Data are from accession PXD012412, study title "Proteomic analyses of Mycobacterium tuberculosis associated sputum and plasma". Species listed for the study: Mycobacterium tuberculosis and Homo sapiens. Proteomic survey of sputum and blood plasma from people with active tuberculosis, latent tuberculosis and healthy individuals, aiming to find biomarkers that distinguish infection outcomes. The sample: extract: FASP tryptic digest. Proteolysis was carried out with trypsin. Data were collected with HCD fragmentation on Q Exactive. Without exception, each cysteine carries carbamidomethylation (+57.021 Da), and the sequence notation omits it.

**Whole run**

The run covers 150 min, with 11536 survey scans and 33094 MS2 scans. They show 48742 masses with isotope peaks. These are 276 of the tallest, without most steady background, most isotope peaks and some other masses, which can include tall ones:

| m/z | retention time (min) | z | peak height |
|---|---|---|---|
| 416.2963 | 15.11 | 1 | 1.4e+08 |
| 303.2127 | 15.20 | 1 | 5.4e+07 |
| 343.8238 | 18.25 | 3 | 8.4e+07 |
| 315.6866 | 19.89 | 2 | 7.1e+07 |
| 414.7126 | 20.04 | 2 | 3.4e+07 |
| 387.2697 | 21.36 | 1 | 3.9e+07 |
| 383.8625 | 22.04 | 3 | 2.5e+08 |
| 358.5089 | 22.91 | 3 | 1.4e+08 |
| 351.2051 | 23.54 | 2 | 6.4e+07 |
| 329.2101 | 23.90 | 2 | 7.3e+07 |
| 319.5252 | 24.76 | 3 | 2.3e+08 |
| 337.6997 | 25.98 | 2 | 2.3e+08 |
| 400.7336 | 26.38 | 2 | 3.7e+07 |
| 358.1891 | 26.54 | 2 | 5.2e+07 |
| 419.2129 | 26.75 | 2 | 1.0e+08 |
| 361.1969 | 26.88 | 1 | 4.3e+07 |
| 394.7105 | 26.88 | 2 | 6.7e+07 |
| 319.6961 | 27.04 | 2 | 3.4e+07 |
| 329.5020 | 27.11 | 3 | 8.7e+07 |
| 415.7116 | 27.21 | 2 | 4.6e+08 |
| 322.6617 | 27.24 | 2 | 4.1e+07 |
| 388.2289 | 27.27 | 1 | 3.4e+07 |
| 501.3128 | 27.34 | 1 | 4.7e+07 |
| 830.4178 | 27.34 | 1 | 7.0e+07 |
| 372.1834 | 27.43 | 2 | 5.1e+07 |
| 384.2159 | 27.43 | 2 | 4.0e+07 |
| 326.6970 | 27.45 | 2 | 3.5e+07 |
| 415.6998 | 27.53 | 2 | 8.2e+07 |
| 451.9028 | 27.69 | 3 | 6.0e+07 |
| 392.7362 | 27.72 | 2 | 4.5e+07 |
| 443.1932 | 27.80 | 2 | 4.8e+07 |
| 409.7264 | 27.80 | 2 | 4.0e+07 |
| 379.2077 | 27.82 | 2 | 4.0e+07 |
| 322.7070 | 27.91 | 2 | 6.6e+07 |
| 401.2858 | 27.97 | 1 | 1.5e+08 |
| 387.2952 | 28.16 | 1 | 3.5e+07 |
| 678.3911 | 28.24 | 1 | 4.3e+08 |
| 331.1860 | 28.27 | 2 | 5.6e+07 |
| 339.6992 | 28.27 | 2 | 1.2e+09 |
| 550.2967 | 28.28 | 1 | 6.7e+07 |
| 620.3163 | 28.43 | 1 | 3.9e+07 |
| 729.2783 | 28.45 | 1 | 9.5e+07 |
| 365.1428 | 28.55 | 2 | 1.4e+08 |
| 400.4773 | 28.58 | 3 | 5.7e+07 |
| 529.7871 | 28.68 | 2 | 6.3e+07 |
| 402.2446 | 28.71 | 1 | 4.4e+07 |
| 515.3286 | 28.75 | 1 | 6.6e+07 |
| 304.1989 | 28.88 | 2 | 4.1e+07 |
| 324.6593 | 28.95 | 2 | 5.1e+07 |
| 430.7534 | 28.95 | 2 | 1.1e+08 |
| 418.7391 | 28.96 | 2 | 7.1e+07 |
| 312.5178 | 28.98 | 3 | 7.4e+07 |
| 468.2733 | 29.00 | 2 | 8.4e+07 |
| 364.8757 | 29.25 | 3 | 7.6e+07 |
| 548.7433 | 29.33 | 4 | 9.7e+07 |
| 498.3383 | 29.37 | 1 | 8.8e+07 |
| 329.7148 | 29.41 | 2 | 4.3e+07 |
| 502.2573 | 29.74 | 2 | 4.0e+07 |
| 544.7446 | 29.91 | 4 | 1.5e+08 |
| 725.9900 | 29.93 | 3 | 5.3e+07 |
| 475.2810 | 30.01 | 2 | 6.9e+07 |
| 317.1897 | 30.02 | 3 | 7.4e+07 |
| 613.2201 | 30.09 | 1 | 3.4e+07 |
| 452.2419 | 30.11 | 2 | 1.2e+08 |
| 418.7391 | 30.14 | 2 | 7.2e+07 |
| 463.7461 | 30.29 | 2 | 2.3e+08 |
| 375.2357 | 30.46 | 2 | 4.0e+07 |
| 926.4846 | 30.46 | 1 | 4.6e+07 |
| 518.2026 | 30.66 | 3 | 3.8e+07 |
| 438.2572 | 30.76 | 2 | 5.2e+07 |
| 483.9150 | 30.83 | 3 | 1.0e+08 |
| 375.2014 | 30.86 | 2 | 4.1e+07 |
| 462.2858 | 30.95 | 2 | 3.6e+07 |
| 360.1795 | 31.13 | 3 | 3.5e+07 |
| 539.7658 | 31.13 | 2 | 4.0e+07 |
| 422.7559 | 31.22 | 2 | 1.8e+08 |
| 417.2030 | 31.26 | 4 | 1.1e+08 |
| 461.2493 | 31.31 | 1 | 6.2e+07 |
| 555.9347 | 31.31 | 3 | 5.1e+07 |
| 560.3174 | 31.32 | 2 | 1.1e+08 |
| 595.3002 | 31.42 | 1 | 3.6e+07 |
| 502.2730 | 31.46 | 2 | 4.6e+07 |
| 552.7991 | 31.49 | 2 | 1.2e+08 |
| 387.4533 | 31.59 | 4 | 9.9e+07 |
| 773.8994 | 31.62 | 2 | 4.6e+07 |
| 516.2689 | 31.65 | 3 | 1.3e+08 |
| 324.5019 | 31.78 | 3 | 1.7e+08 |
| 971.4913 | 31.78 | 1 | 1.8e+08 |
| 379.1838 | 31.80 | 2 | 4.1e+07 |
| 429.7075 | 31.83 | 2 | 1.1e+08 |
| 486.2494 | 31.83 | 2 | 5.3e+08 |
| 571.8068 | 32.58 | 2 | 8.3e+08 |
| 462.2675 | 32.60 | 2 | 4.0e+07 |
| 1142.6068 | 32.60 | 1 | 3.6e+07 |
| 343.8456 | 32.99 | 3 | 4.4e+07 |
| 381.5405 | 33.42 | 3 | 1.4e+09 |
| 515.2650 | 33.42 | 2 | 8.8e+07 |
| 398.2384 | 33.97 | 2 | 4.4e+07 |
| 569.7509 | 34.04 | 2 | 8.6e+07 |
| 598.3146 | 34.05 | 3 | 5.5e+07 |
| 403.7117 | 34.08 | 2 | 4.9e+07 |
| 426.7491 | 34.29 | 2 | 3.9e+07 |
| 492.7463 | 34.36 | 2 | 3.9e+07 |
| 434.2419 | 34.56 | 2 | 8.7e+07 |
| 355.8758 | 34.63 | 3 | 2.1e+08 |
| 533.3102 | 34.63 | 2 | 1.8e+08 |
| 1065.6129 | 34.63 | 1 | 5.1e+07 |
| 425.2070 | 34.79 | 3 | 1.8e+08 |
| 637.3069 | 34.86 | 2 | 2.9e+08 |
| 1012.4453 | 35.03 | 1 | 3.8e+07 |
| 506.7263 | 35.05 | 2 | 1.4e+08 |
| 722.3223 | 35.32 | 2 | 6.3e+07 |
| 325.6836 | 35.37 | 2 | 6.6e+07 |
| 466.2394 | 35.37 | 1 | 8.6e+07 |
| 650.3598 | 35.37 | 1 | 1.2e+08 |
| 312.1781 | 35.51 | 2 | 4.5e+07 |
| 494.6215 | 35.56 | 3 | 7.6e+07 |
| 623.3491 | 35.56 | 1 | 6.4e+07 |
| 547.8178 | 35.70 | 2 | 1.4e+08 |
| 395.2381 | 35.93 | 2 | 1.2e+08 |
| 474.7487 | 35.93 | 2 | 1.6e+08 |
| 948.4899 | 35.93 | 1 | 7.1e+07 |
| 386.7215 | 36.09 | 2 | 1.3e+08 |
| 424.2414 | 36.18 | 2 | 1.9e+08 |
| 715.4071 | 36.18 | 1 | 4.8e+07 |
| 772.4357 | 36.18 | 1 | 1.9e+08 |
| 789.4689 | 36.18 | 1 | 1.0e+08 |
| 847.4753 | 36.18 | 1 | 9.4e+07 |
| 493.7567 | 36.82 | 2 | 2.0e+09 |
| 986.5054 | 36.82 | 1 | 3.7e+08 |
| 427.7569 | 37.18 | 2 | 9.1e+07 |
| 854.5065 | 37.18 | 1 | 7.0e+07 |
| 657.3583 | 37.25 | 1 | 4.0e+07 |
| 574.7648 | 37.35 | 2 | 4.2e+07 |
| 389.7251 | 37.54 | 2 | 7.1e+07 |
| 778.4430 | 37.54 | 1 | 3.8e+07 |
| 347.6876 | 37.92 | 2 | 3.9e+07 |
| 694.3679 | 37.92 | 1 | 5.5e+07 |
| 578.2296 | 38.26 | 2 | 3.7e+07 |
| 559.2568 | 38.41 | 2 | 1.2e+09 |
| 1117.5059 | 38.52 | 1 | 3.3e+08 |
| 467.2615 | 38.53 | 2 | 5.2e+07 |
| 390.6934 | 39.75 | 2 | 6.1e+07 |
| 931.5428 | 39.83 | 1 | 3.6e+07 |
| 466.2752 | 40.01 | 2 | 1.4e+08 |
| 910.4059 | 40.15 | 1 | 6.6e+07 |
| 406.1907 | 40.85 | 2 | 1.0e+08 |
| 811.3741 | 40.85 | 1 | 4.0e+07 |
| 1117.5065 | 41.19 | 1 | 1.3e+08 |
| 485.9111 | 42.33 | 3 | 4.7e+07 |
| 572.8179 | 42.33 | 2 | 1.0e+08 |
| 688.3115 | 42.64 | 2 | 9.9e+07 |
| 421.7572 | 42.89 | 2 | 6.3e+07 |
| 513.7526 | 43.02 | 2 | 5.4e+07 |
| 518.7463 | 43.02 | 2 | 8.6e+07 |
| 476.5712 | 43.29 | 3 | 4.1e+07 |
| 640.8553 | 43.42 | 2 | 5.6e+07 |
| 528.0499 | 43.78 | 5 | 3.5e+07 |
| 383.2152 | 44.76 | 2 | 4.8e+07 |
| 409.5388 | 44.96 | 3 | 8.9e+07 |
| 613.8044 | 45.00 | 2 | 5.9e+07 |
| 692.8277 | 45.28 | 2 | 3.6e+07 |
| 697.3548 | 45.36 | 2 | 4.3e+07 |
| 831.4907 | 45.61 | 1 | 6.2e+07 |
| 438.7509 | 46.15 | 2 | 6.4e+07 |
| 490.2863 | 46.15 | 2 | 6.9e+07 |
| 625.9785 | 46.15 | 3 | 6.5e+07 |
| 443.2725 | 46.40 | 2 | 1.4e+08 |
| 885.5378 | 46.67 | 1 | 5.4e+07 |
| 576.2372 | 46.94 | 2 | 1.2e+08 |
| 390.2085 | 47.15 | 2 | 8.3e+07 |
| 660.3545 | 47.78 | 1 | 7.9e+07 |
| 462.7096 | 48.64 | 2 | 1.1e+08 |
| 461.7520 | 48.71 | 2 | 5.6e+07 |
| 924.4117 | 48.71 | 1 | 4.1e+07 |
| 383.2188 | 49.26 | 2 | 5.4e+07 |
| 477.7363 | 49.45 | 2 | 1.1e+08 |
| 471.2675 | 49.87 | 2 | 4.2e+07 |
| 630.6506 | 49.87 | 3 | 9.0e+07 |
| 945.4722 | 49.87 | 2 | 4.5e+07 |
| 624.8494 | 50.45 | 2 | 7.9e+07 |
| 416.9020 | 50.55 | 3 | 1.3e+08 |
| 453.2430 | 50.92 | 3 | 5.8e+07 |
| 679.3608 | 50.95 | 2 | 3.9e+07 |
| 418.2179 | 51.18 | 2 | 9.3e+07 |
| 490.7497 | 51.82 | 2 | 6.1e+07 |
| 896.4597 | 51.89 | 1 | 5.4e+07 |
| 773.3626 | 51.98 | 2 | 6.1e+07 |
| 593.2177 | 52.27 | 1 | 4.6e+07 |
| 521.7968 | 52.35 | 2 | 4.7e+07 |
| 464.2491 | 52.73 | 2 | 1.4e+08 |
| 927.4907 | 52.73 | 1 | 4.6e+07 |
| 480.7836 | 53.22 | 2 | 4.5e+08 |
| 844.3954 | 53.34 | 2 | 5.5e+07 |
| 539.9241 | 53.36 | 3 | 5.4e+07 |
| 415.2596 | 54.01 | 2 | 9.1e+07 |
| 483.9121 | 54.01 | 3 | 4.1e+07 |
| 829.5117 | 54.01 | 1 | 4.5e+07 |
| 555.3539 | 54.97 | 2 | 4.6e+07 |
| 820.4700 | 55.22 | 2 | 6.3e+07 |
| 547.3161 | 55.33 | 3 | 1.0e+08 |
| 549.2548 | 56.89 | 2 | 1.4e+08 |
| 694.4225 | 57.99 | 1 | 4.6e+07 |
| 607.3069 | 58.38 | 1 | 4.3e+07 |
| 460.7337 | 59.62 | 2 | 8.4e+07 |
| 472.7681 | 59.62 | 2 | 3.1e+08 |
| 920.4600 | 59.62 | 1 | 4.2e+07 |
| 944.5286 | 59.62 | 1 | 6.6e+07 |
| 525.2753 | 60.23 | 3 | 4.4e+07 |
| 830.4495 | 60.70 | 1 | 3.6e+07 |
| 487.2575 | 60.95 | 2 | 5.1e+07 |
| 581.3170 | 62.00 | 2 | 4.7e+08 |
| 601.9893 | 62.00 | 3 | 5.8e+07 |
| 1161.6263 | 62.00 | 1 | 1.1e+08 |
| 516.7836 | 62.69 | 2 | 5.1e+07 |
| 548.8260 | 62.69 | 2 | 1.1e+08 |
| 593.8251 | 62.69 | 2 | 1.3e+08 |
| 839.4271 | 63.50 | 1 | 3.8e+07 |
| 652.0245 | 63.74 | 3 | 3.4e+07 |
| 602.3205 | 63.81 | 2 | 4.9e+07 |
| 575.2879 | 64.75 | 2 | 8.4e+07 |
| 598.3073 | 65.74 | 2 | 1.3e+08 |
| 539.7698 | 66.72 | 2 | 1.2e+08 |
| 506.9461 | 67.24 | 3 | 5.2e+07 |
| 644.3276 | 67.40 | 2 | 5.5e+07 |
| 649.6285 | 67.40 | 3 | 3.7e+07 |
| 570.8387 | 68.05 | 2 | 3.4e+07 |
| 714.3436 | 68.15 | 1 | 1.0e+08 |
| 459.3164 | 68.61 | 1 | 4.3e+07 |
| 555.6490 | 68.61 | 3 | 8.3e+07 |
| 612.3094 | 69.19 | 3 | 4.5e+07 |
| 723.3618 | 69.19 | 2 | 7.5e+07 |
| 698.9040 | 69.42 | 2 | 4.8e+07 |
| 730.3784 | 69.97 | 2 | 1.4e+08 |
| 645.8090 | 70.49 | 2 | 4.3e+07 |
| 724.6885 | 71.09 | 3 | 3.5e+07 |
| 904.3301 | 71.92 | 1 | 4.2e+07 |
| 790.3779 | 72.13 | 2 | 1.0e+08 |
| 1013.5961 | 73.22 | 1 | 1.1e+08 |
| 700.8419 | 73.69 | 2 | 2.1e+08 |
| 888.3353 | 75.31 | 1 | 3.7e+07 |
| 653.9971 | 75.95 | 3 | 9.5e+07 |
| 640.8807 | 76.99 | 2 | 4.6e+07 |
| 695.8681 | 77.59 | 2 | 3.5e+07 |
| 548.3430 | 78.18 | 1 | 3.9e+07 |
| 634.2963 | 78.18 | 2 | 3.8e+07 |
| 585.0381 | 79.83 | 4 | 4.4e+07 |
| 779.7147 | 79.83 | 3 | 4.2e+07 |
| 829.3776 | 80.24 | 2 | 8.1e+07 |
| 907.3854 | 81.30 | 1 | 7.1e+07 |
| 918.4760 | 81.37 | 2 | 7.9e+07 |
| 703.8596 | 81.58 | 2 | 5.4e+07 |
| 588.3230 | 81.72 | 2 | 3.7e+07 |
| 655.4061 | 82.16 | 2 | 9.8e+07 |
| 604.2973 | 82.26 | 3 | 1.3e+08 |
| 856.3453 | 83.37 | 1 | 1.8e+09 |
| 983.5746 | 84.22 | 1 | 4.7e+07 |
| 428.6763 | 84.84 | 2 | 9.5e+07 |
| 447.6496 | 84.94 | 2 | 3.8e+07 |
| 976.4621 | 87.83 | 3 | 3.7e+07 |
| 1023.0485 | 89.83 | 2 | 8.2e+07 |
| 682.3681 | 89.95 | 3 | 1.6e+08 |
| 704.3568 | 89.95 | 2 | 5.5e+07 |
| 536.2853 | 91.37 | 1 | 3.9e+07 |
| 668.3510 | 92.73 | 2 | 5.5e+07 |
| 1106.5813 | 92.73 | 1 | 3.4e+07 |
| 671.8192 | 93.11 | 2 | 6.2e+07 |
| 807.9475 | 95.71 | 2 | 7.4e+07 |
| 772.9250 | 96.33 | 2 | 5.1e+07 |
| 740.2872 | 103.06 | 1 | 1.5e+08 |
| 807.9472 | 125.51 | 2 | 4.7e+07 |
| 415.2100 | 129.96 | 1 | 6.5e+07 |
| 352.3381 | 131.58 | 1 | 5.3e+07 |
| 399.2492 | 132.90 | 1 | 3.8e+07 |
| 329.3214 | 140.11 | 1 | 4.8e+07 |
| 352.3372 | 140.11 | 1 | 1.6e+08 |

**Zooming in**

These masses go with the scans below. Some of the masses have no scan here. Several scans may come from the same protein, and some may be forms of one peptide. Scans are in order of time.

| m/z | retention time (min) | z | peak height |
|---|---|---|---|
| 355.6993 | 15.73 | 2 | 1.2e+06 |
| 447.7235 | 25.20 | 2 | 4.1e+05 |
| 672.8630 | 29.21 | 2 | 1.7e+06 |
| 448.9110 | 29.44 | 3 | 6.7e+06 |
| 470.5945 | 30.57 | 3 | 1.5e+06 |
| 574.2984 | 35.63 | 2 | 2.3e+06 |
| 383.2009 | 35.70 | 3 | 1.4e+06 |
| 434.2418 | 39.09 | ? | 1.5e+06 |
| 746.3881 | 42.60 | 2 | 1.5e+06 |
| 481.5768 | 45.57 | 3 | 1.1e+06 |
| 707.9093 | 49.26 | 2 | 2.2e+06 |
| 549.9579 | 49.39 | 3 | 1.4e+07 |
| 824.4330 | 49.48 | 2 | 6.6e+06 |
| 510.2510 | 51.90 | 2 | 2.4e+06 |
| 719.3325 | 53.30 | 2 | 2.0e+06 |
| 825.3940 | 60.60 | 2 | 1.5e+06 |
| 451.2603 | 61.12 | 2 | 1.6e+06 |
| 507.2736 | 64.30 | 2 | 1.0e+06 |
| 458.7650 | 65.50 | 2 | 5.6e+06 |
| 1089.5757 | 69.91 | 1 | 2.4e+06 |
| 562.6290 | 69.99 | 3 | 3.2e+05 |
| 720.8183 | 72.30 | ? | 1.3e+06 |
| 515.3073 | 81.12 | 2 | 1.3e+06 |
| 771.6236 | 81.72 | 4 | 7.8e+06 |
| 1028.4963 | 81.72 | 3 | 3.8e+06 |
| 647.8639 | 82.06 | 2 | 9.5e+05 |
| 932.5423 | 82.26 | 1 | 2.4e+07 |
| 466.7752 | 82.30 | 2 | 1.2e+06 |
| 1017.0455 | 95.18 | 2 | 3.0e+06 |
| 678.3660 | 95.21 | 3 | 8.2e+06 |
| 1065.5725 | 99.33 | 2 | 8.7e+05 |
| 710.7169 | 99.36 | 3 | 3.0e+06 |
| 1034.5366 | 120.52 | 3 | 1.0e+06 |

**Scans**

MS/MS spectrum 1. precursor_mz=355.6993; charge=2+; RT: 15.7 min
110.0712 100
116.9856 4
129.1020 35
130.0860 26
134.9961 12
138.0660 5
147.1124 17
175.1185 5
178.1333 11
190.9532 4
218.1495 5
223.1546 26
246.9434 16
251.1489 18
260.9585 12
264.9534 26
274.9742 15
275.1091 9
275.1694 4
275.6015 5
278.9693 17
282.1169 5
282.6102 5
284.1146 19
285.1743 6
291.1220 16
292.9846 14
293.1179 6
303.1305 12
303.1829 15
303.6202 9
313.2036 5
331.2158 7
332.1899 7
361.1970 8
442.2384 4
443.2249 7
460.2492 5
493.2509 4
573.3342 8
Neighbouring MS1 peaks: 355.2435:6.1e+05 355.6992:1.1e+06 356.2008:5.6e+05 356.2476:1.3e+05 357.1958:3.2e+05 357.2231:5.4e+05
Assignment: HLQGGAK
Confidence in the match: 0.99
Matched peaks:
| m/z | ion |
|---|---|
| 110.07 | immonium H |
| 129.10 | y1-H2O |
| 130.09 | y1-NH3 |
| 147.11 | y1 |
| 218.15 | y2 |
| 223.15 | a2 |
| 251.15 | b2 |
| 275.17 | y3 |
| 332.19 | y4 |
| 361.20 | b3-H2O |
| 443.22 | y5-NH3 |
| 460.25 | y5 |
| 493.25 | b5 |
| 573.33 | y6 |

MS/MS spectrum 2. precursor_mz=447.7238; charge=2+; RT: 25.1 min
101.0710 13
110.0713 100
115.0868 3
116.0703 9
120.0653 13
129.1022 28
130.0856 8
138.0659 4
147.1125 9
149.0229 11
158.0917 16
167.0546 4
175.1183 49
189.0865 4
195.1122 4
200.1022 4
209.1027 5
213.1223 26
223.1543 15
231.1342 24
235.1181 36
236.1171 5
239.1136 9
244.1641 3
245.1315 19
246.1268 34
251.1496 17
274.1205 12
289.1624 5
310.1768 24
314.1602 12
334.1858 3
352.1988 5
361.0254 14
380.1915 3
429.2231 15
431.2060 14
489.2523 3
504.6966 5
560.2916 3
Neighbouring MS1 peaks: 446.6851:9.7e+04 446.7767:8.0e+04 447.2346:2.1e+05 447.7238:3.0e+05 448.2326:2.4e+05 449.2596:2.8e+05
Assignment: HLTHAQST
Confidence in the match: 0.60
Matched peaks:
| m/z | ion |
|---|---|
| 101.07 | immonium Q |
| 110.07 | immonium H |
| 120.07 | y1 |
| 189.09 | y2-H2O |
| 223.15 | a2 |
| 245.13 | b4²⁺ |
| 251.15 | b2 |
| 334.19 | b3-H2O |
| 352.20 | b3 |
| 489.25 | b4 |
| 560.29 | b5 |

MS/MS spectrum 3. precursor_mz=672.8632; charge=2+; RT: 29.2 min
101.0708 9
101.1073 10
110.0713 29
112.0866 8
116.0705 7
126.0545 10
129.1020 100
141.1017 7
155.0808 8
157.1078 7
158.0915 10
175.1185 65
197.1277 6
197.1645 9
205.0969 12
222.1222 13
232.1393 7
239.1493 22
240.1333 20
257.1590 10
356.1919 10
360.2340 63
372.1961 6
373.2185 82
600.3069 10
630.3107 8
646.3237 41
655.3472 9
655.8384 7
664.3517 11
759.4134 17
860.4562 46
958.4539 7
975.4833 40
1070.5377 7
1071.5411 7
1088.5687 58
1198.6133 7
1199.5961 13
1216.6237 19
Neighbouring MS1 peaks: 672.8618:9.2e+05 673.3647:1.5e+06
Assignment: KQLDTLGNDKGR
Confidence in the match: 0.99
Matched peaks:
| m/z | ion |
|---|---|
| 101.07 | immonium Q |
| 101.11 | a1 |
| 112.09 | immonium R-NH3 |
| 157.11 | y1-H2O |
| 158.09 | y1-NH3 |
| 175.12 | y1 |
| 232.14 | y2 |
| 239.15 | b2-H2O |
| 240.13 | b2-NH3 |
| 257.16 | b2 |
| 360.23 | y3 |
| 600.31 | y11-NH3²⁺ |
| 646.32 | y6 |
| 664.35 | prec-NH3²⁺ |
| 759.41 | y7 |
| 860.46 | y8 |
| 958.45 | y9-NH3 |
| 975.48 | y9 |
| 1071.54 | y10-NH3 |
| 1088.57 | y10 |
| 1198.61 | y11-H2O |
| 1199.60 | y11-NH3 |
| 1216.62 | y11 |

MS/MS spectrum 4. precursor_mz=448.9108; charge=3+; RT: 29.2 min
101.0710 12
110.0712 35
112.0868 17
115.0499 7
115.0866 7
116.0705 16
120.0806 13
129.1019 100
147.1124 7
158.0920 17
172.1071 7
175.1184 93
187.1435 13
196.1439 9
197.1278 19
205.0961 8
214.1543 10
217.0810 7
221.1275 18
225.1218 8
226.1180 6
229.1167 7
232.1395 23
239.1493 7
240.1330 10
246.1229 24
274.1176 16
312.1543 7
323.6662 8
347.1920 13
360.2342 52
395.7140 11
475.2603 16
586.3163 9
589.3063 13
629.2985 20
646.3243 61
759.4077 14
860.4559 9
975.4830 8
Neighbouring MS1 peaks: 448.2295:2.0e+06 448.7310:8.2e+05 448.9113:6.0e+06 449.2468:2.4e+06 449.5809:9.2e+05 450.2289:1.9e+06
Same neutral mass as scan 3, at another charge and at about the same time. Shared peaks include that scan's y1, y2, y3, y6, y7, y8 and y9.
Assignment: KQLDTLGNDKGR
Confidence in the match: 0.99
Matched peaks:
| m/z | ion |
|---|---|
| 101.07 | immonium Q |
| 112.09 | immonium R-NH3 |
| 120.08 | b2-H2O²⁺ |
| 158.09 | y1-NH3 |
| 172.11 | y3-NH3²⁺ |
| 175.12 | y1 |
| 217.08 | internal DT |
| 229.12 | internal LD |
| 232.14 | y2 |
| 239.15 | b2-H2O |
| 240.13 | b2-NH3 |
| 323.67 | y6²⁺ |
| 360.23 | y3 |
| 475.26 | y4 |
| 586.32 | b5 |
| 589.31 | y5 |
| 629.30 | y6-NH3 |
| 646.32 | y6 |
| 759.41 | y7 |
| 860.46 | y8 |
| 975.48 | y9 |

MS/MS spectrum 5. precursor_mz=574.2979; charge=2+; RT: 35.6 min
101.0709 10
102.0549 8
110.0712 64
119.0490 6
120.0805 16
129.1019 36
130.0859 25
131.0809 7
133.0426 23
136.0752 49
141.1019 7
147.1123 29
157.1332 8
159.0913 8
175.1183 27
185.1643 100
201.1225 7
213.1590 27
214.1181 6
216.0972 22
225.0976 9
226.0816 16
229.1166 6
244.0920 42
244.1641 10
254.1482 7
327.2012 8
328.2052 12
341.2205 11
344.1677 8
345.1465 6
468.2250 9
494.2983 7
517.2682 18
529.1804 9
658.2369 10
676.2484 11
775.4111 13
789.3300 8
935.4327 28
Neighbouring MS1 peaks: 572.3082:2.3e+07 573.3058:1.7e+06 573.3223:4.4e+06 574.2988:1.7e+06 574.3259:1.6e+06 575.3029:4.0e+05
Assignment: LVCGSHSFIK
Confidence in the match: 0.90
Matched peaks:
| m/z | ion |
|---|---|
| 110.07 | immonium H |
| 120.08 | immonium F |
| 129.10 | y1-H2O |
| 130.09 | y1-NH3 |
| 133.04 | immonium C(cam) |
| 147.11 | y1 |
| 185.16 | a2 |
| 213.16 | b2 |
| 225.10 | internal SH |
| 468.23 | y8²⁺ |
| 494.30 | y4 |
| 775.41 | y7 |
| 935.43 | y8 |

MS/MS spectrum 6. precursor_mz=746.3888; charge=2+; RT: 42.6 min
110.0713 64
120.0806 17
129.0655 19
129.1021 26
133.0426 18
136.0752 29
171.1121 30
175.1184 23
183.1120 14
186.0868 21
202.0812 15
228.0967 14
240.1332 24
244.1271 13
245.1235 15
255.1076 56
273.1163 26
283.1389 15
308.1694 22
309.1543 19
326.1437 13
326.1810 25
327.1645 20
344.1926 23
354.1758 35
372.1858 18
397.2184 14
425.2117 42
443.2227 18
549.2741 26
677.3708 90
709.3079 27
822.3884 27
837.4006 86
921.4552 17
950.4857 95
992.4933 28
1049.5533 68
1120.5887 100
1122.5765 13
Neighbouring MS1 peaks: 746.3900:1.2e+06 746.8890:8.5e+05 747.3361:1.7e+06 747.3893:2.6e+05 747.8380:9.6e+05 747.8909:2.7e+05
Assignment: AGGSVAVLCPYNRK
Confidence in the match: 0.99
Matched peaks:
| m/z | ion |
|---|---|
| 129.07 | b2 |
| 129.10 | y1-H2O |
| 133.04 | immonium C(cam) |
| 136.08 | immonium Y |
| 171.11 | internal VA |
| 186.09 | b3 |
| 202.08 | internal GGS |
| 244.13 | internal GSV |
| 245.12 | a4 |
| 255.11 | b4-H2O |
| 273.12 | b4 |
| 344.19 | a5 |
| 354.18 | b5-H2O |
| 372.19 | b5 |
| 425.21 | b6-H2O |
| 443.22 | b6 |
| 677.37 | y5 |
| 837.40 | y6 |
| 950.49 | y7 |
| 1049.55 | y8 |
| 1120.59 | y9 |

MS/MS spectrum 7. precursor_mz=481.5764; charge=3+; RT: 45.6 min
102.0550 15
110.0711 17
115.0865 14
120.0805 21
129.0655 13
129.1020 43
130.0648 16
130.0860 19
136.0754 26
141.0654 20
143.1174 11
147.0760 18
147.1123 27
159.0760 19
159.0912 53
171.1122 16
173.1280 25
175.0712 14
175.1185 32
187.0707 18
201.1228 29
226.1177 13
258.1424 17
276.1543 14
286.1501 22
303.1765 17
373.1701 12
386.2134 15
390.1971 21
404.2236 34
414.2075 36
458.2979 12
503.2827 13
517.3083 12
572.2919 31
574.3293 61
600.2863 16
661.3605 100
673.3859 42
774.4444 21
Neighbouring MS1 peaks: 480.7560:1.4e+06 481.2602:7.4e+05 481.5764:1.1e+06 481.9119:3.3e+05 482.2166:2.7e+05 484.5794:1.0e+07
Assignment: REQWPQCPTIK
Confidence in the match: 0.99
Matched peaks:
| m/z | ion |
|---|---|
| 102.06 | immonium E |
| 129.10 | y1-H2O |
| 130.09 | y1-NH3 |
| 147.11 | y1 |
| 159.09 | immonium W |
| 286.15 | b2 |
| 386.21 | a3 |
| 414.21 | b3 |
| 458.30 | y4 |
| 572.29 | a4 |
| 600.29 | b4 |

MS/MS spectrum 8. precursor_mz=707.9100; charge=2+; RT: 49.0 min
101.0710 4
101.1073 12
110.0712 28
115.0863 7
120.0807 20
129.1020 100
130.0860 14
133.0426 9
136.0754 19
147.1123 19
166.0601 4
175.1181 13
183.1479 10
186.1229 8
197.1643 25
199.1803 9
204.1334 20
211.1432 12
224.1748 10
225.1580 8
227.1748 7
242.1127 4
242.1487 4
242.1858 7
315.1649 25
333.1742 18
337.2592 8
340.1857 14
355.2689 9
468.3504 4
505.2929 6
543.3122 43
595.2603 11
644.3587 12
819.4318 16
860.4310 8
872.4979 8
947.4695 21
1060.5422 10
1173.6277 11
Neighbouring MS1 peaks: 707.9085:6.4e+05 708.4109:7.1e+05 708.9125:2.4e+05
Assignment: KLLLSSETPIEGK
Confidence in the match: 0.99
Matched peaks:
| m/z | ion |
|---|---|
| 101.11 | a1 |
| 129.10 | y1-H2O |
| 130.09 | y1-NH3 |
| 147.11 | y1 |
| 183.15 | internal PI-CO |
| 186.12 | y2-H2O |
| 199.18 | internal LL-CO |
| 204.13 | y2 |
| 211.14 | internal PI |
| 224.17 | b2-H2O |
| 225.16 | b2-NH3 |
| 227.17 | internal LL |
| 242.19 | b2 |
| 315.16 | y3-H2O |
| 333.17 | y3 |
| 337.26 | b3-H2O |
| 340.19 | internal PIE |
| 355.27 | b3 |
| 468.35 | b4 |
| 543.31 | y5 |
| 644.36 | y6 |
| 860.43 | y8 |
| 872.50 | b8 |
| 947.47 | y9 |
| 1060.54 | y10 |
| 1173.63 | y11 |

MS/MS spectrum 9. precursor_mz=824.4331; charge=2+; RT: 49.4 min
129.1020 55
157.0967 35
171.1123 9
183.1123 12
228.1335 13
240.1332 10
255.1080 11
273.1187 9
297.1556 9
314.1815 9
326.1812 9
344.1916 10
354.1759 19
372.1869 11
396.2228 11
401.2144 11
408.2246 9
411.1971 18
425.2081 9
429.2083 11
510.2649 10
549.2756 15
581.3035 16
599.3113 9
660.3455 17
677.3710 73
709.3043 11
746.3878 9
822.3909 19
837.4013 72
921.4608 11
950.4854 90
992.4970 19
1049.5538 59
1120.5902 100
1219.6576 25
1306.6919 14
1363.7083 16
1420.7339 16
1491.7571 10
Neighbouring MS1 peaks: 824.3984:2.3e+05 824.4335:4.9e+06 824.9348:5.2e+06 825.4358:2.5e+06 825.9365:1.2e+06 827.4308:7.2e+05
Compared with scan 6, this peptide measures about 156.09 Da heavier. Recurring here: that scan's y5, y6, y7, y8 and y9. Shifted by that mass: that scan's b4 to 429.21 (b6 here), b6 to 599.31 (b8 here).
Assignment: GVAGGSVAVLCPYNRK
Confidence in the match: 0.99
Matched peaks:
| m/z | ion |
|---|---|
| 129.10 | a2 |
| 157.10 | b2 |
| 171.11 | internal VA |
| 228.13 | b3 |
| 273.12 | internal AGGS |
| 401.21 | a6 |
| 411.20 | b6-H2O |
| 429.21 | b6 |
| 510.26 | b7-H2O |
| 581.30 | b8-H2O |
| 599.31 | b8 |
| 660.35 | y5-NH3 |
| 677.37 | y5 |
| 746.39 | y14²⁺ |
| 837.40 | y6 |
| 950.49 | y7 |
| 1049.55 | y8 |
| 1120.59 | y9 |
| 1219.66 | y10 |
| 1306.69 | y11 |
| 1363.71 | y12 |
| 1420.73 | y13 |
| 1491.76 | y14 |

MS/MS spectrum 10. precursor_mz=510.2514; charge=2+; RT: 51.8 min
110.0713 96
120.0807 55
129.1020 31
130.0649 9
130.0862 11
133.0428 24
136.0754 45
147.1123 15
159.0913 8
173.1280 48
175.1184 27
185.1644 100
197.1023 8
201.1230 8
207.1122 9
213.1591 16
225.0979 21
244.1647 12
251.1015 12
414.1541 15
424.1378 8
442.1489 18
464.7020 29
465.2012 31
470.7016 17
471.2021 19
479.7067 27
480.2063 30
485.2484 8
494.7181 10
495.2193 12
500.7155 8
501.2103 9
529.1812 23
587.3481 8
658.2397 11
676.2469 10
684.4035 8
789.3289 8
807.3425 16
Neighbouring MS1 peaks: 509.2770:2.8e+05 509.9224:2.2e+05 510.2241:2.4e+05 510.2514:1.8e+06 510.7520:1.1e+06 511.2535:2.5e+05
Assignment: unassigned

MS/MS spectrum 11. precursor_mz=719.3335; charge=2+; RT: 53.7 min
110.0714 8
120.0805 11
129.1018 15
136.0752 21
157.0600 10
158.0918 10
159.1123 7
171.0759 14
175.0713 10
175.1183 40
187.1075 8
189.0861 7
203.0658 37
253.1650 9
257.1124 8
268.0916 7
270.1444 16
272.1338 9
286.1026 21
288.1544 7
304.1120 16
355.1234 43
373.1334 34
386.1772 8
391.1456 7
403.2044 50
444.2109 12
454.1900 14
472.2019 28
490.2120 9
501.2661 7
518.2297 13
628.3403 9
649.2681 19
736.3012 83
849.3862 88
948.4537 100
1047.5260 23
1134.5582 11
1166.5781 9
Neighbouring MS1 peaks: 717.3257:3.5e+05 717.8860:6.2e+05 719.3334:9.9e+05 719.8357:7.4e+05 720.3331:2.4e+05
Assignment: SDTSVVLSMDNNR
Confidence in the match: 0.99
Matched peaks:
| m/z | ion |
|---|---|
| 158.09 | y1-NH3 |
| 159.11 | internal SV-CO |
| 171.08 | internal TS-H2O |
| 175.07 | a2 |
| 175.12 | y1 |
| 187.11 | internal SV |
| 189.09 | internal TS |
| 203.07 | b2 |
| 270.14 | internal TSV-H2O |
| 272.13 | y2-NH3 |
| 286.10 | b3-H2O |
| 288.15 | internal TSV |
| 304.11 | b3 |
| 373.13 | b4-H2O |
| 386.18 | y3-NH3 |
| 391.15 | b4 |
| 403.20 | y3 |
| 472.20 | b5-H2O |
| 490.21 | b5 |
| 518.23 | y4 |
| 649.27 | y5 |
| 736.30 | y6 |
| 849.39 | y7 |
| 948.45 | y8 |
| 1047.53 | y9 |
| 1134.56 | y10 |

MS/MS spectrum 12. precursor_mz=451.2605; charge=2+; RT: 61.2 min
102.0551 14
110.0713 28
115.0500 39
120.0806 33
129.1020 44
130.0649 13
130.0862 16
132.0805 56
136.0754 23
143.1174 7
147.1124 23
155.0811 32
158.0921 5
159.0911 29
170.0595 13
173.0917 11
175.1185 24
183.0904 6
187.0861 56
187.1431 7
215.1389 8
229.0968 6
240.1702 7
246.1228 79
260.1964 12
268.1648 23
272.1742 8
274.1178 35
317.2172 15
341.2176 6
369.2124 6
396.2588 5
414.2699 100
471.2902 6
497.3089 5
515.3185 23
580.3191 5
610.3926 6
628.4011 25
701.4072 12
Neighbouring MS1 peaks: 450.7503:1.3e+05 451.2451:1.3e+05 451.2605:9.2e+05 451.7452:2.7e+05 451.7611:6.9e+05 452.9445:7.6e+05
Assignment: SWITPGLK
Confidence in the match: 0.99
Matched peaks:
| m/z | ion |
|---|---|
| 129.10 | y1-H2O |
| 130.09 | y1-NH3 |
| 147.11 | y1 |
| 155.08 | internal PG |
| 159.09 | immonium W |
| 187.14 | internal IT-CO |
| 215.14 | internal IT |
| 246.12 | a2 |
| 260.20 | y2 |
| 268.16 | internal PGL |
| 274.12 | b2 |
| 317.22 | y3 |
| 369.21 | internal ITPG |
| 396.26 | y4-H2O |
| 414.27 | y4 |
| 497.31 | y5-H2O |
| 515.32 | y5 |
| 610.39 | y6-H2O |
| 628.40 | y6 |

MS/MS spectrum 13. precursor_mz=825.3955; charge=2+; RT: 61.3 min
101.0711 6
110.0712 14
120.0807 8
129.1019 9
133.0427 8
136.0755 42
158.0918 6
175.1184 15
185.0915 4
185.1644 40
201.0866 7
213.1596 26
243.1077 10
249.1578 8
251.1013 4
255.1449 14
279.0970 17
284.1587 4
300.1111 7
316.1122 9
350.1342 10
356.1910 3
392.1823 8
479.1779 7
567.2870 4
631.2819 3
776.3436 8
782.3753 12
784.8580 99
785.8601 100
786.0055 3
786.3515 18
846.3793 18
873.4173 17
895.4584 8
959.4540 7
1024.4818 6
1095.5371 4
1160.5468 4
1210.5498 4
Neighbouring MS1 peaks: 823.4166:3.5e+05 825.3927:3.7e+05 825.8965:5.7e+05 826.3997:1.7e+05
Assignment: VLYDAELSQM[Oxidation]QTHV
Confidence in the match: 0.85
Matched peaks:
| m/z | ion |
|---|---|
| 101.07 | immonium Q |
| 110.07 | immonium H |
| 136.08 | immonium Y |
| 185.16 | a2 |
| 213.16 | b2 |
| 255.14 | y2 |
| 316.11 | internal DAE |
| 350.13 | internal YDA |
| 356.19 | y3 |
| 392.18 | internal LYD |
| 479.18 | internal YDAE |
| 567.29 | y5-CH4SO |
| 631.28 | y5 |
| 782.38 | y7-CH4SO |
| 846.38 | y7 |
| 895.46 | y8-CH4SO |
| 959.45 | y8 |
| 1095.54 | y10-CH4SO |

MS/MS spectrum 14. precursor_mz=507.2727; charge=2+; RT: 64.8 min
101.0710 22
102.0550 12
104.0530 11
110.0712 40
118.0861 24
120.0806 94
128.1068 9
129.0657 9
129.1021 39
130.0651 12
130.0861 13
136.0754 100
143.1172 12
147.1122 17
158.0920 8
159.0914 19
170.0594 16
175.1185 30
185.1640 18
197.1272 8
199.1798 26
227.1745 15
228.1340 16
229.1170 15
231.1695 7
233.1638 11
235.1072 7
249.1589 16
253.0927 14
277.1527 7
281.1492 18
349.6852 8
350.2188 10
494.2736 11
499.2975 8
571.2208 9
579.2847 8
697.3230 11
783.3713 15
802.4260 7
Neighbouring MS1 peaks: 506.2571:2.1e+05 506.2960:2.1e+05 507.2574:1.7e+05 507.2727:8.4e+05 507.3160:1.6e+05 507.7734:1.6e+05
Assignment: VIHDNFGIV
Confidence in the match: 0.60
Matched peaks:
| m/z | ion |
|---|---|
| 110.07 | immonium H |
| 118.09 | y1 |
| 120.08 | immonium F |
| 185.16 | a2 |
| 231.17 | y2 |
| 350.22 | b3 |
| 579.28 | b5 |
| 783.37 | b7 |

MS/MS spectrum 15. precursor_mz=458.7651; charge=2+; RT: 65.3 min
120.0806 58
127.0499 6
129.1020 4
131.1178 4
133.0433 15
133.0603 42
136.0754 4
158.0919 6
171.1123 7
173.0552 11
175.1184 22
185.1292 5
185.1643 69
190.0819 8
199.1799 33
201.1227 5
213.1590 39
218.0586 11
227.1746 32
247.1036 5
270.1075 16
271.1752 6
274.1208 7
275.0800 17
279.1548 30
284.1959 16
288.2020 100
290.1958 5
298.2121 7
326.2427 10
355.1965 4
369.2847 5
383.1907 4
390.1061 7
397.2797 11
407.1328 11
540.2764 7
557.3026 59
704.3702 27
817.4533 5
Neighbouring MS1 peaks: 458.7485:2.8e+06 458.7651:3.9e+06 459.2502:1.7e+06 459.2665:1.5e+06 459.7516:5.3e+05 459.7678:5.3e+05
Assignment: VLFPGDLR
Confidence in the match: 0.99
Matched peaks:
| m/z | ion |
|---|---|
| 120.08 | immonium F |
| 158.09 | y1-NH3 |
| 173.06 | internal GD |
| 175.12 | y1 |
| 185.16 | a2 |
| 213.16 | b2 |
| 270.11 | internal PGD |
| 271.18 | y2-NH3 |
| 279.15 | y5²⁺ |
| 288.20 | y2 |
| 383.19 | internal PGDL |
| 540.28 | y5-NH3 |
| 557.30 | y5 |
| 704.37 | y6 |
| 817.45 | y7 |

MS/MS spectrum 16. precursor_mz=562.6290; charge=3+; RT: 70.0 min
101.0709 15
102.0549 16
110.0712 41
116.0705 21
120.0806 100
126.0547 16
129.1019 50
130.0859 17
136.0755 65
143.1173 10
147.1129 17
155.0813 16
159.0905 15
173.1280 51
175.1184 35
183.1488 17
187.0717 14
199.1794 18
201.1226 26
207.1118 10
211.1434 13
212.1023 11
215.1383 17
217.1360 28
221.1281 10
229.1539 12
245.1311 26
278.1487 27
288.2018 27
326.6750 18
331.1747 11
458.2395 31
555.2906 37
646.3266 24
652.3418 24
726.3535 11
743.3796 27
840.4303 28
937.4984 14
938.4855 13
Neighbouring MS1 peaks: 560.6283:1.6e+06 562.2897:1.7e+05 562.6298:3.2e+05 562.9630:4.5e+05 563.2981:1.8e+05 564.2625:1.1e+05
Assignment: GPGFVPPPPPPPYGPGR
Confidence in the match: 0.99
Matched peaks:
| m/z | ion |
|---|---|
| 120.08 | immonium F |
| 136.08 | immonium Y |
| 155.08 | b2 |
| 175.12 | y1 |
| 212.10 | b3 |
| 458.24 | b5 |
| 555.29 | b6 |
| 646.33 | y6 |
| 652.34 | b7 |
| 726.35 | y7-NH3 |
| 743.38 | y7 |
| 840.43 | y8 |

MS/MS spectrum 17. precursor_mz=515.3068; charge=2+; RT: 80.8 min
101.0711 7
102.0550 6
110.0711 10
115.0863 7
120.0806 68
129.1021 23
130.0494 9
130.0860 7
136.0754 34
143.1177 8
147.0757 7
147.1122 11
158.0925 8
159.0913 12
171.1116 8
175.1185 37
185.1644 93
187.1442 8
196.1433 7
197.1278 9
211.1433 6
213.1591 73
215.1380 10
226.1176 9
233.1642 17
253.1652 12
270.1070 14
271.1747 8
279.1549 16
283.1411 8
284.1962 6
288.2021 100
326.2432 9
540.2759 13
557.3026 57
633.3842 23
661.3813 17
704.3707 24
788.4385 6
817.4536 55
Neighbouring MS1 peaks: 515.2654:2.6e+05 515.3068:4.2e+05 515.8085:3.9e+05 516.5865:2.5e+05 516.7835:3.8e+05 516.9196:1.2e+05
Compared with scan 15, this peptide measures about 113.08 Da heavier. The peaks in common include that scan's y1, y2, y5, y5²⁺, y6 and y7. Shifted by that mass: that scan's b2 to 326.24 (b3 here).
Assignment: LVLFPGDLR
Confidence in the match: 0.99
Matched peaks:
| m/z | ion |
|---|---|
| 120.08 | immonium F |
| 158.09 | y1-NH3 |
| 175.12 | y1 |
| 185.16 | a2 |
| 213.16 | b2 |
| 270.11 | internal PGD |
| 271.17 | y2-NH3 |
| 279.15 | y5²⁺ |
| 288.20 | y2 |
| 326.24 | b3 |
| 540.28 | y5-NH3 |
| 557.30 | y5 |
| 704.37 | y6 |
| 817.45 | y7 |

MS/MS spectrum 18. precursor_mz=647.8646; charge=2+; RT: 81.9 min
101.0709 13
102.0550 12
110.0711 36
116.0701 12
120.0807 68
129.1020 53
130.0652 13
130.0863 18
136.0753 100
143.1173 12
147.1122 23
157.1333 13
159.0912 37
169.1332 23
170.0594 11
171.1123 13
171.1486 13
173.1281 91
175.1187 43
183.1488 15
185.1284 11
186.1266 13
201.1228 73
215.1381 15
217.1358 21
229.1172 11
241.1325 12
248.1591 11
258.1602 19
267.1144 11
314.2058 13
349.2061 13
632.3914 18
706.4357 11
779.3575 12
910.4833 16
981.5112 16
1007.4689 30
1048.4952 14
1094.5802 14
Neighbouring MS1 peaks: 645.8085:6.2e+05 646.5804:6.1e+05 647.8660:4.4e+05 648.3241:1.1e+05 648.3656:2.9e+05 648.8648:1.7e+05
Assignment: SLLAYDLGLTTK
Confidence in the match: 0.99
Matched peaks:
| m/z | ion |
|---|---|
| 129.10 | y1-H2O |
| 130.09 | y1-NH3 |
| 136.08 | immonium Y |
| 143.12 | internal LG-CO |
| 147.11 | y1 |
| 157.13 | internal LA-CO |
| 171.11 | internal LG |
| 173.13 | a2 |
| 185.13 | internal LA |
| 201.12 | b2 |
| 215.14 | internal LT |
| 229.12 | internal DL |
| 248.16 | y2 |
| 314.21 | b3 |
| 349.21 | y3 |
| 632.39 | y6 |
| 910.48 | y8 |
| 981.51 | y9 |

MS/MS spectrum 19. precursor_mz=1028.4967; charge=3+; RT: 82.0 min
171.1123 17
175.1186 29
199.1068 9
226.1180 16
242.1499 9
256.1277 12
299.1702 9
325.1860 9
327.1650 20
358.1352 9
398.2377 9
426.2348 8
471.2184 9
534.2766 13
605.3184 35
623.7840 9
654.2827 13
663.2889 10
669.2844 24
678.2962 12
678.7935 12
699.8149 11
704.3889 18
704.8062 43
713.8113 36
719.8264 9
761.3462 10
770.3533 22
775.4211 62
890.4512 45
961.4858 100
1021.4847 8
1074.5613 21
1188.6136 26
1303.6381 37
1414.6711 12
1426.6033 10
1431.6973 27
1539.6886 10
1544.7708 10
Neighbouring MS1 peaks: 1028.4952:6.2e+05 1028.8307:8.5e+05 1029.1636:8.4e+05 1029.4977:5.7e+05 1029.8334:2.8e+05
Assignment: TPGAVNACHLSCSALLQDNIADAVACAKR
Confidence in the match: 0.99
Matched peaks:
| m/z | ion |
|---|---|
| 171.11 | a2 |
| 175.12 | y1 |
| 199.11 | b2 |
| 226.12 | internal PGA |
| 242.15 | internal LQ |
| 256.13 | b3 |
| 299.17 | a4 |
| 325.19 | internal PGAV |
| 327.17 | b4 |
| 358.14 | internal QDN |
| 398.24 | a5 |
| 426.23 | b5 |
| 471.22 | internal LQDN |
| 534.28 | y4 |
| 605.32 | y5 |
| 669.28 | b13-H2O²⁺ |
| 678.30 | b13²⁺ |
| 678.79 | b13²⁺+i |
| 704.39 | y6 |
| 704.81 | b14-H2O²⁺ |
| 713.81 | b14²⁺ |
| 761.35 | b15-H2O²⁺ |
| 770.35 | b15²⁺ |
| 775.42 | y7 |
| 890.45 | y8 |
| 961.49 | y9 |
| 1021.48 | b10 |
| 1074.56 | y10 |
| 1188.61 | y11 |
| 1303.64 | y12 |
| 1414.67 | y26²⁺ |
| 1426.60 | b14 |
| 1431.70 | y13 |
| 1539.69 | b15 |
| 1544.77 | y14 |

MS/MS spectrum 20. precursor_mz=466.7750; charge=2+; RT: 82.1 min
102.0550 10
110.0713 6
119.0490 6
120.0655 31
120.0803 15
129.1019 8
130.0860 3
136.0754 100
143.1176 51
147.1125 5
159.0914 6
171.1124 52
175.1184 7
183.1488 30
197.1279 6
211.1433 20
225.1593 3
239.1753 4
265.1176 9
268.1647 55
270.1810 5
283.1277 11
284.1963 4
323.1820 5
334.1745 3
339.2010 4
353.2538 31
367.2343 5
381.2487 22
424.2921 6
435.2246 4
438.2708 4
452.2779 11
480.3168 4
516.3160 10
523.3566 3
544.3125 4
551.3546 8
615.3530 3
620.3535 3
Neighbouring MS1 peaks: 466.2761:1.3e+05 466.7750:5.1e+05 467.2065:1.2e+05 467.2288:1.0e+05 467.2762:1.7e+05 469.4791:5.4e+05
Assignment: AVVPLGLYT
Confidence in the match: 0.99
Matched peaks:
| m/z | ion |
|---|---|
| 102.06 | y1-H2O |
| 120.07 | y1 |
| 136.08 | immonium Y |
| 143.12 | a2 |
| 171.11 | b2 |
| 183.15 | internal PL-CO |
| 197.13 | internal VP |
| 211.14 | internal PL |
| 265.12 | y2-H2O |
| 268.16 | internal PLG |
| 270.18 | b3 |
| 283.13 | y2 |
| 284.20 | internal LGL |
| 334.17 | internal GLY |
| 367.23 | b4 |
| 381.25 | internal PLGL |
| 435.22 | y4-H2O |
| 480.32 | b5 |
| 544.31 | internal PLGLY |

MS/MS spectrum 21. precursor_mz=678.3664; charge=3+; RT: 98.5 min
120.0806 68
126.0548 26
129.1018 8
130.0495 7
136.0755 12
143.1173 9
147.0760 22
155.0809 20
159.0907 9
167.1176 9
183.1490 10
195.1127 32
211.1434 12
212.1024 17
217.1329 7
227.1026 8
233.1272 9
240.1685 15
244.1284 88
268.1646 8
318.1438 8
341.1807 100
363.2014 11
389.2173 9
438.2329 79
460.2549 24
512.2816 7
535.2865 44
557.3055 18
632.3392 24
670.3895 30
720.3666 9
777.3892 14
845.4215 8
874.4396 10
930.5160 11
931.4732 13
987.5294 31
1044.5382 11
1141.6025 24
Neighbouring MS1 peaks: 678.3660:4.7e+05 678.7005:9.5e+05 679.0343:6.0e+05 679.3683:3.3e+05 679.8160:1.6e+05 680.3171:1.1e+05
Assignment: IPPPPPAPYGPGIFPPPPPQ
Confidence in the match: 0.99
Matched peaks:
| m/z | ion |
|---|---|
| 120.08 | immonium F |
| 130.05 | y1-NH3 |
| 136.08 | immonium Y |
| 147.08 | y1 |
| 155.08 | internal GP |
| 167.12 | internal PP-CO |
| 183.15 | a2 |
| 195.11 | internal PP |
| 211.14 | b2 |
| 212.10 | internal GPG |
| 227.10 | y2-NH3 |
| 244.13 | y2 |
| 268.16 | internal PGI |
| 318.14 | internal PYG |
| 341.18 | y3 |
| 363.20 | internal PPPA |
| 389.22 | internal PPPP |
| 438.23 | y4 |
| 460.25 | internal PPPPA |
| 512.28 | internal PGIFP |
| 535.29 | y5 |
| 557.31 | internal PPPPPA |
| 632.34 | y6 |
| 670.39 | b7 |
| 987.53 | b10 |
| 1141.60 | b12 |

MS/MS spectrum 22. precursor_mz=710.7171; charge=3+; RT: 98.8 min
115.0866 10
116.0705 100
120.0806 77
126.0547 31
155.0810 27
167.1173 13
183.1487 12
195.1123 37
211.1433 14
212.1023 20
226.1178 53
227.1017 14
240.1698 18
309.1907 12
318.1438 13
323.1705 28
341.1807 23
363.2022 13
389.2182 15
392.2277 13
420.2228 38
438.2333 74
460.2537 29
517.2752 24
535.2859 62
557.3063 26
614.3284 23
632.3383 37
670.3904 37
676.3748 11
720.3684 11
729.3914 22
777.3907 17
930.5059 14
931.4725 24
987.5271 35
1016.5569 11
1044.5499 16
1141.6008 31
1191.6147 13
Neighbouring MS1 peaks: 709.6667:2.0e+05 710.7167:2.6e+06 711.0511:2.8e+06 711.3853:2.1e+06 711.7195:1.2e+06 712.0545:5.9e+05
Against scan 21, this peptide measures about 97.05 Da heavier. Recurring here: scan 21's b2, b7, b10 and b12. Moved by the same mass: that scan's y2 to 341.18 (y3 here), y3 to 438.23 (y4 here), y4 to 535.29 (y5 here), y5 to 632.34 (y6 here), y6 to 729.39 (y7 here).
Assignment: IPPPPPAPYGPGIFPPPPPQP
Confidence in the match: 0.99
Matched peaks:
| m/z | ion |
|---|---|
| 116.07 | y1 |
| 120.08 | immonium F |
| 155.08 | internal GP |
| 167.12 | internal PP-CO |
| 183.15 | a2 |
| 195.11 | internal PP |
| 211.14 | b2 |
| 212.10 | internal GPG |
| 226.12 | y2-H2O |
| 227.10 | y2-NH3 |
| 318.14 | internal PYG |
| 323.17 | y3-H2O |
| 341.18 | y3 |
| 363.20 | internal PPPA |
| 389.22 | internal PPPP |
| 420.22 | y4-H2O |
| 438.23 | y4 |
| 460.25 | internal PPPPA |
| 517.28 | internal PPPPQ |
| 535.29 | y5 |
| 557.31 | internal PPPPPA |
| 614.33 | internal PPPPPQ |
| 632.34 | y6 |
| 670.39 | b7 |
| 729.39 | y7 |
| 930.51 | b9 |
| 987.53 | b10 |
| 1141.60 | b12 |

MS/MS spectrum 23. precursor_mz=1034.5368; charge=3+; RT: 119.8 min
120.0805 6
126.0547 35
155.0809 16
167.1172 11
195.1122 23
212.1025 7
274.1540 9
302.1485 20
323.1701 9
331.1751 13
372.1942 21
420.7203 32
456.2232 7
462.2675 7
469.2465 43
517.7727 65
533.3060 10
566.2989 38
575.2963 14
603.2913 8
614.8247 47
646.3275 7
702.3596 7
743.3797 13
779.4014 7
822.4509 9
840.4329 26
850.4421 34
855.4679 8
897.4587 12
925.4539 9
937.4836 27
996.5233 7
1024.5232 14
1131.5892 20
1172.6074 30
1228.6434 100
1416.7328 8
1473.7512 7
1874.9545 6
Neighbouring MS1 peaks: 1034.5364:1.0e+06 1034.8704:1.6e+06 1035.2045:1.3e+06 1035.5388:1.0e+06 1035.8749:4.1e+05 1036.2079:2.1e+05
Against scan 16, this peptide measures about 1415.72 Da heavier. The peaks in common include scan 16's b2, y6, y7 and y8.
Assignment: GPYPPGPLAPPQPFGPGFVPPPPPPPYGPGR
Confidence in the match: 0.90
Matched peaks:
| m/z | ion |
|---|---|
| 120.08 | immonium F |
| 155.08 | b2 |
| 167.12 | internal PP-CO |
| 195.11 | internal PP |
| 212.10 | internal GPG |
| 302.15 | internal PFG |
| 323.17 | internal PPQ |
| 372.19 | y7²⁺ |
| 420.72 | y8²⁺ |
| 456.22 | internal PFGPG |
| 462.27 | internal PPGPL |
| 469.25 | y9²⁺ |
| 517.77 | y10²⁺ |
| 533.31 | internal PPGPLA |
| 566.30 | y11²⁺ |
| 603.29 | internal PFGPGF |
| 614.82 | y12²⁺ |
| 646.33 | y6 |
| 743.38 | y7 |
| 779.40 | b8 |
| 822.45 | a9 |
| 840.43 | y8 |
| 850.44 | b9 |
| 937.48 | y9 |
| 1131.59 | y11 |
| 1172.61 | b12 |
| 1228.64 | y12 |
| 1416.73 | b14 |
| 1473.75 | b15 |

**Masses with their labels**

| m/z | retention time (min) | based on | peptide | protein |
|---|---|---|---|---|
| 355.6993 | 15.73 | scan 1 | HLQGGAK | GAPDH |
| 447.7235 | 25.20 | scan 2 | HLTHAQST (uncertain) | EBP, if the peptide is right |
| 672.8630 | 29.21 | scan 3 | KQLDTLGNDKGR | KRT4 (or a close relative), a contaminant |
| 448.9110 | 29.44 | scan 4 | KQLDTLGNDKGR | KRT4 (or a close relative), a contaminant |
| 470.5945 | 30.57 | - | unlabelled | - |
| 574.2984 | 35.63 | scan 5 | LVCGSHSFIK | MNDA |
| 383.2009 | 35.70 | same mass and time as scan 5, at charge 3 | LVCGSHSFIK | MNDA |
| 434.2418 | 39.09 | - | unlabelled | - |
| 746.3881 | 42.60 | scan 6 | AGGSVAVLCPYNRK | PIGR |
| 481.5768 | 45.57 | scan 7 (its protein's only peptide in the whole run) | REQWPQCPTIK | CTSB (rests on one peptide) |
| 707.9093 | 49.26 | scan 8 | KLLLSSETPIEGK | APMAP |
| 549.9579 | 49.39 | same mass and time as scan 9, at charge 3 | GVAGGSVAVLCPYNRK | PIGR |
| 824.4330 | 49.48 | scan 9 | GVAGGSVAVLCPYNRK | PIGR |
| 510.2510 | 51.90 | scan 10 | unlabelled | - |
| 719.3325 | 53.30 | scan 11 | SDTSVVLSMDNNR | KRT4 (or a close relative), a contaminant |
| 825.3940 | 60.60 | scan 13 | VLYDAELSQM[Oxidation]QTHV | KRT4 (or a close relative), a contaminant |
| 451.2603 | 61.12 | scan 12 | SWITPGLK | A1BG |
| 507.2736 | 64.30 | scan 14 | VIHDNFGIV (uncertain) | GAPDH, if the peptide is right |
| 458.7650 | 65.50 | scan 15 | VLFPGDLR | MMP9 |
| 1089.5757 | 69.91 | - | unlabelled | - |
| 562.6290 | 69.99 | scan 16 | GPGFVPPPPPPPYGPGR | SMR3B |
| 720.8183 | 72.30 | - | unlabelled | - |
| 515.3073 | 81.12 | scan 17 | LVLFPGDLR | MMP9 |
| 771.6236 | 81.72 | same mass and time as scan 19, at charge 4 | TPGAVNACHLSCSALLQDNIADAVACAKR | LYZ |
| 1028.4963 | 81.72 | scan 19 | TPGAVNACHLSCSALLQDNIADAVACAKR | LYZ |
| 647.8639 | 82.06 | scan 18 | SLLAYDLGLTTK | MNDA |
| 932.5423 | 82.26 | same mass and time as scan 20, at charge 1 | AVVPLGLYT | TSPO |
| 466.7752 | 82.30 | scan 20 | AVVPLGLYT | TSPO |
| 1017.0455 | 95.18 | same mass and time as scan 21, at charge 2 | IPPPPPAPYGPGIFPPPPPQ | SMR3B |
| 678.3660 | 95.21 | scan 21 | IPPPPPAPYGPGIFPPPPPQ | SMR3B |
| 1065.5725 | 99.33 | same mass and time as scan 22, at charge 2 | IPPPPPAPYGPGIFPPPPPQP | SMR3B |
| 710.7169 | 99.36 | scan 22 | IPPPPPAPYGPGIFPPPPPQP | SMR3B |
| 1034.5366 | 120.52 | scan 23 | GPYPPGPLAPPQPFGPGFVPPPPPPPYGPGR | SMR3B |

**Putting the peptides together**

- Scans 3, 4, 11 and 13: 3 peptides of Keratin, type II cytoskeletal 4 (KRT4, P19013), a common contaminant. These scans cover residues 197-208 and 274-300 of its 520 residues. 1 of the peptides could also come from a close relative.
- Scans 5 and 18: 2 peptides of Myeloid cell nuclear differentiation antigen (MNDA, P41218). These scans cover residues 27-38 and 383-392 of its 407 residues.
- Scans 6 and 9: 2 peptides of Polymeric immunoglobulin receptor (PIGR, P01833). These scans cover residues 361-376 of its 764 residues.
- Scans 15 and 17: 2 peptides of Matrix metalloproteinase-9 (MMP9, P14780). These scans cover residues 28-36 of its 707 residues.
- Scans 16, 21, 22 and 23: 4 peptides of Submaxillary gland androgen-regulated protein 3B (SMR3B, P02814). These scans cover residues 28-79 of its 79 residues.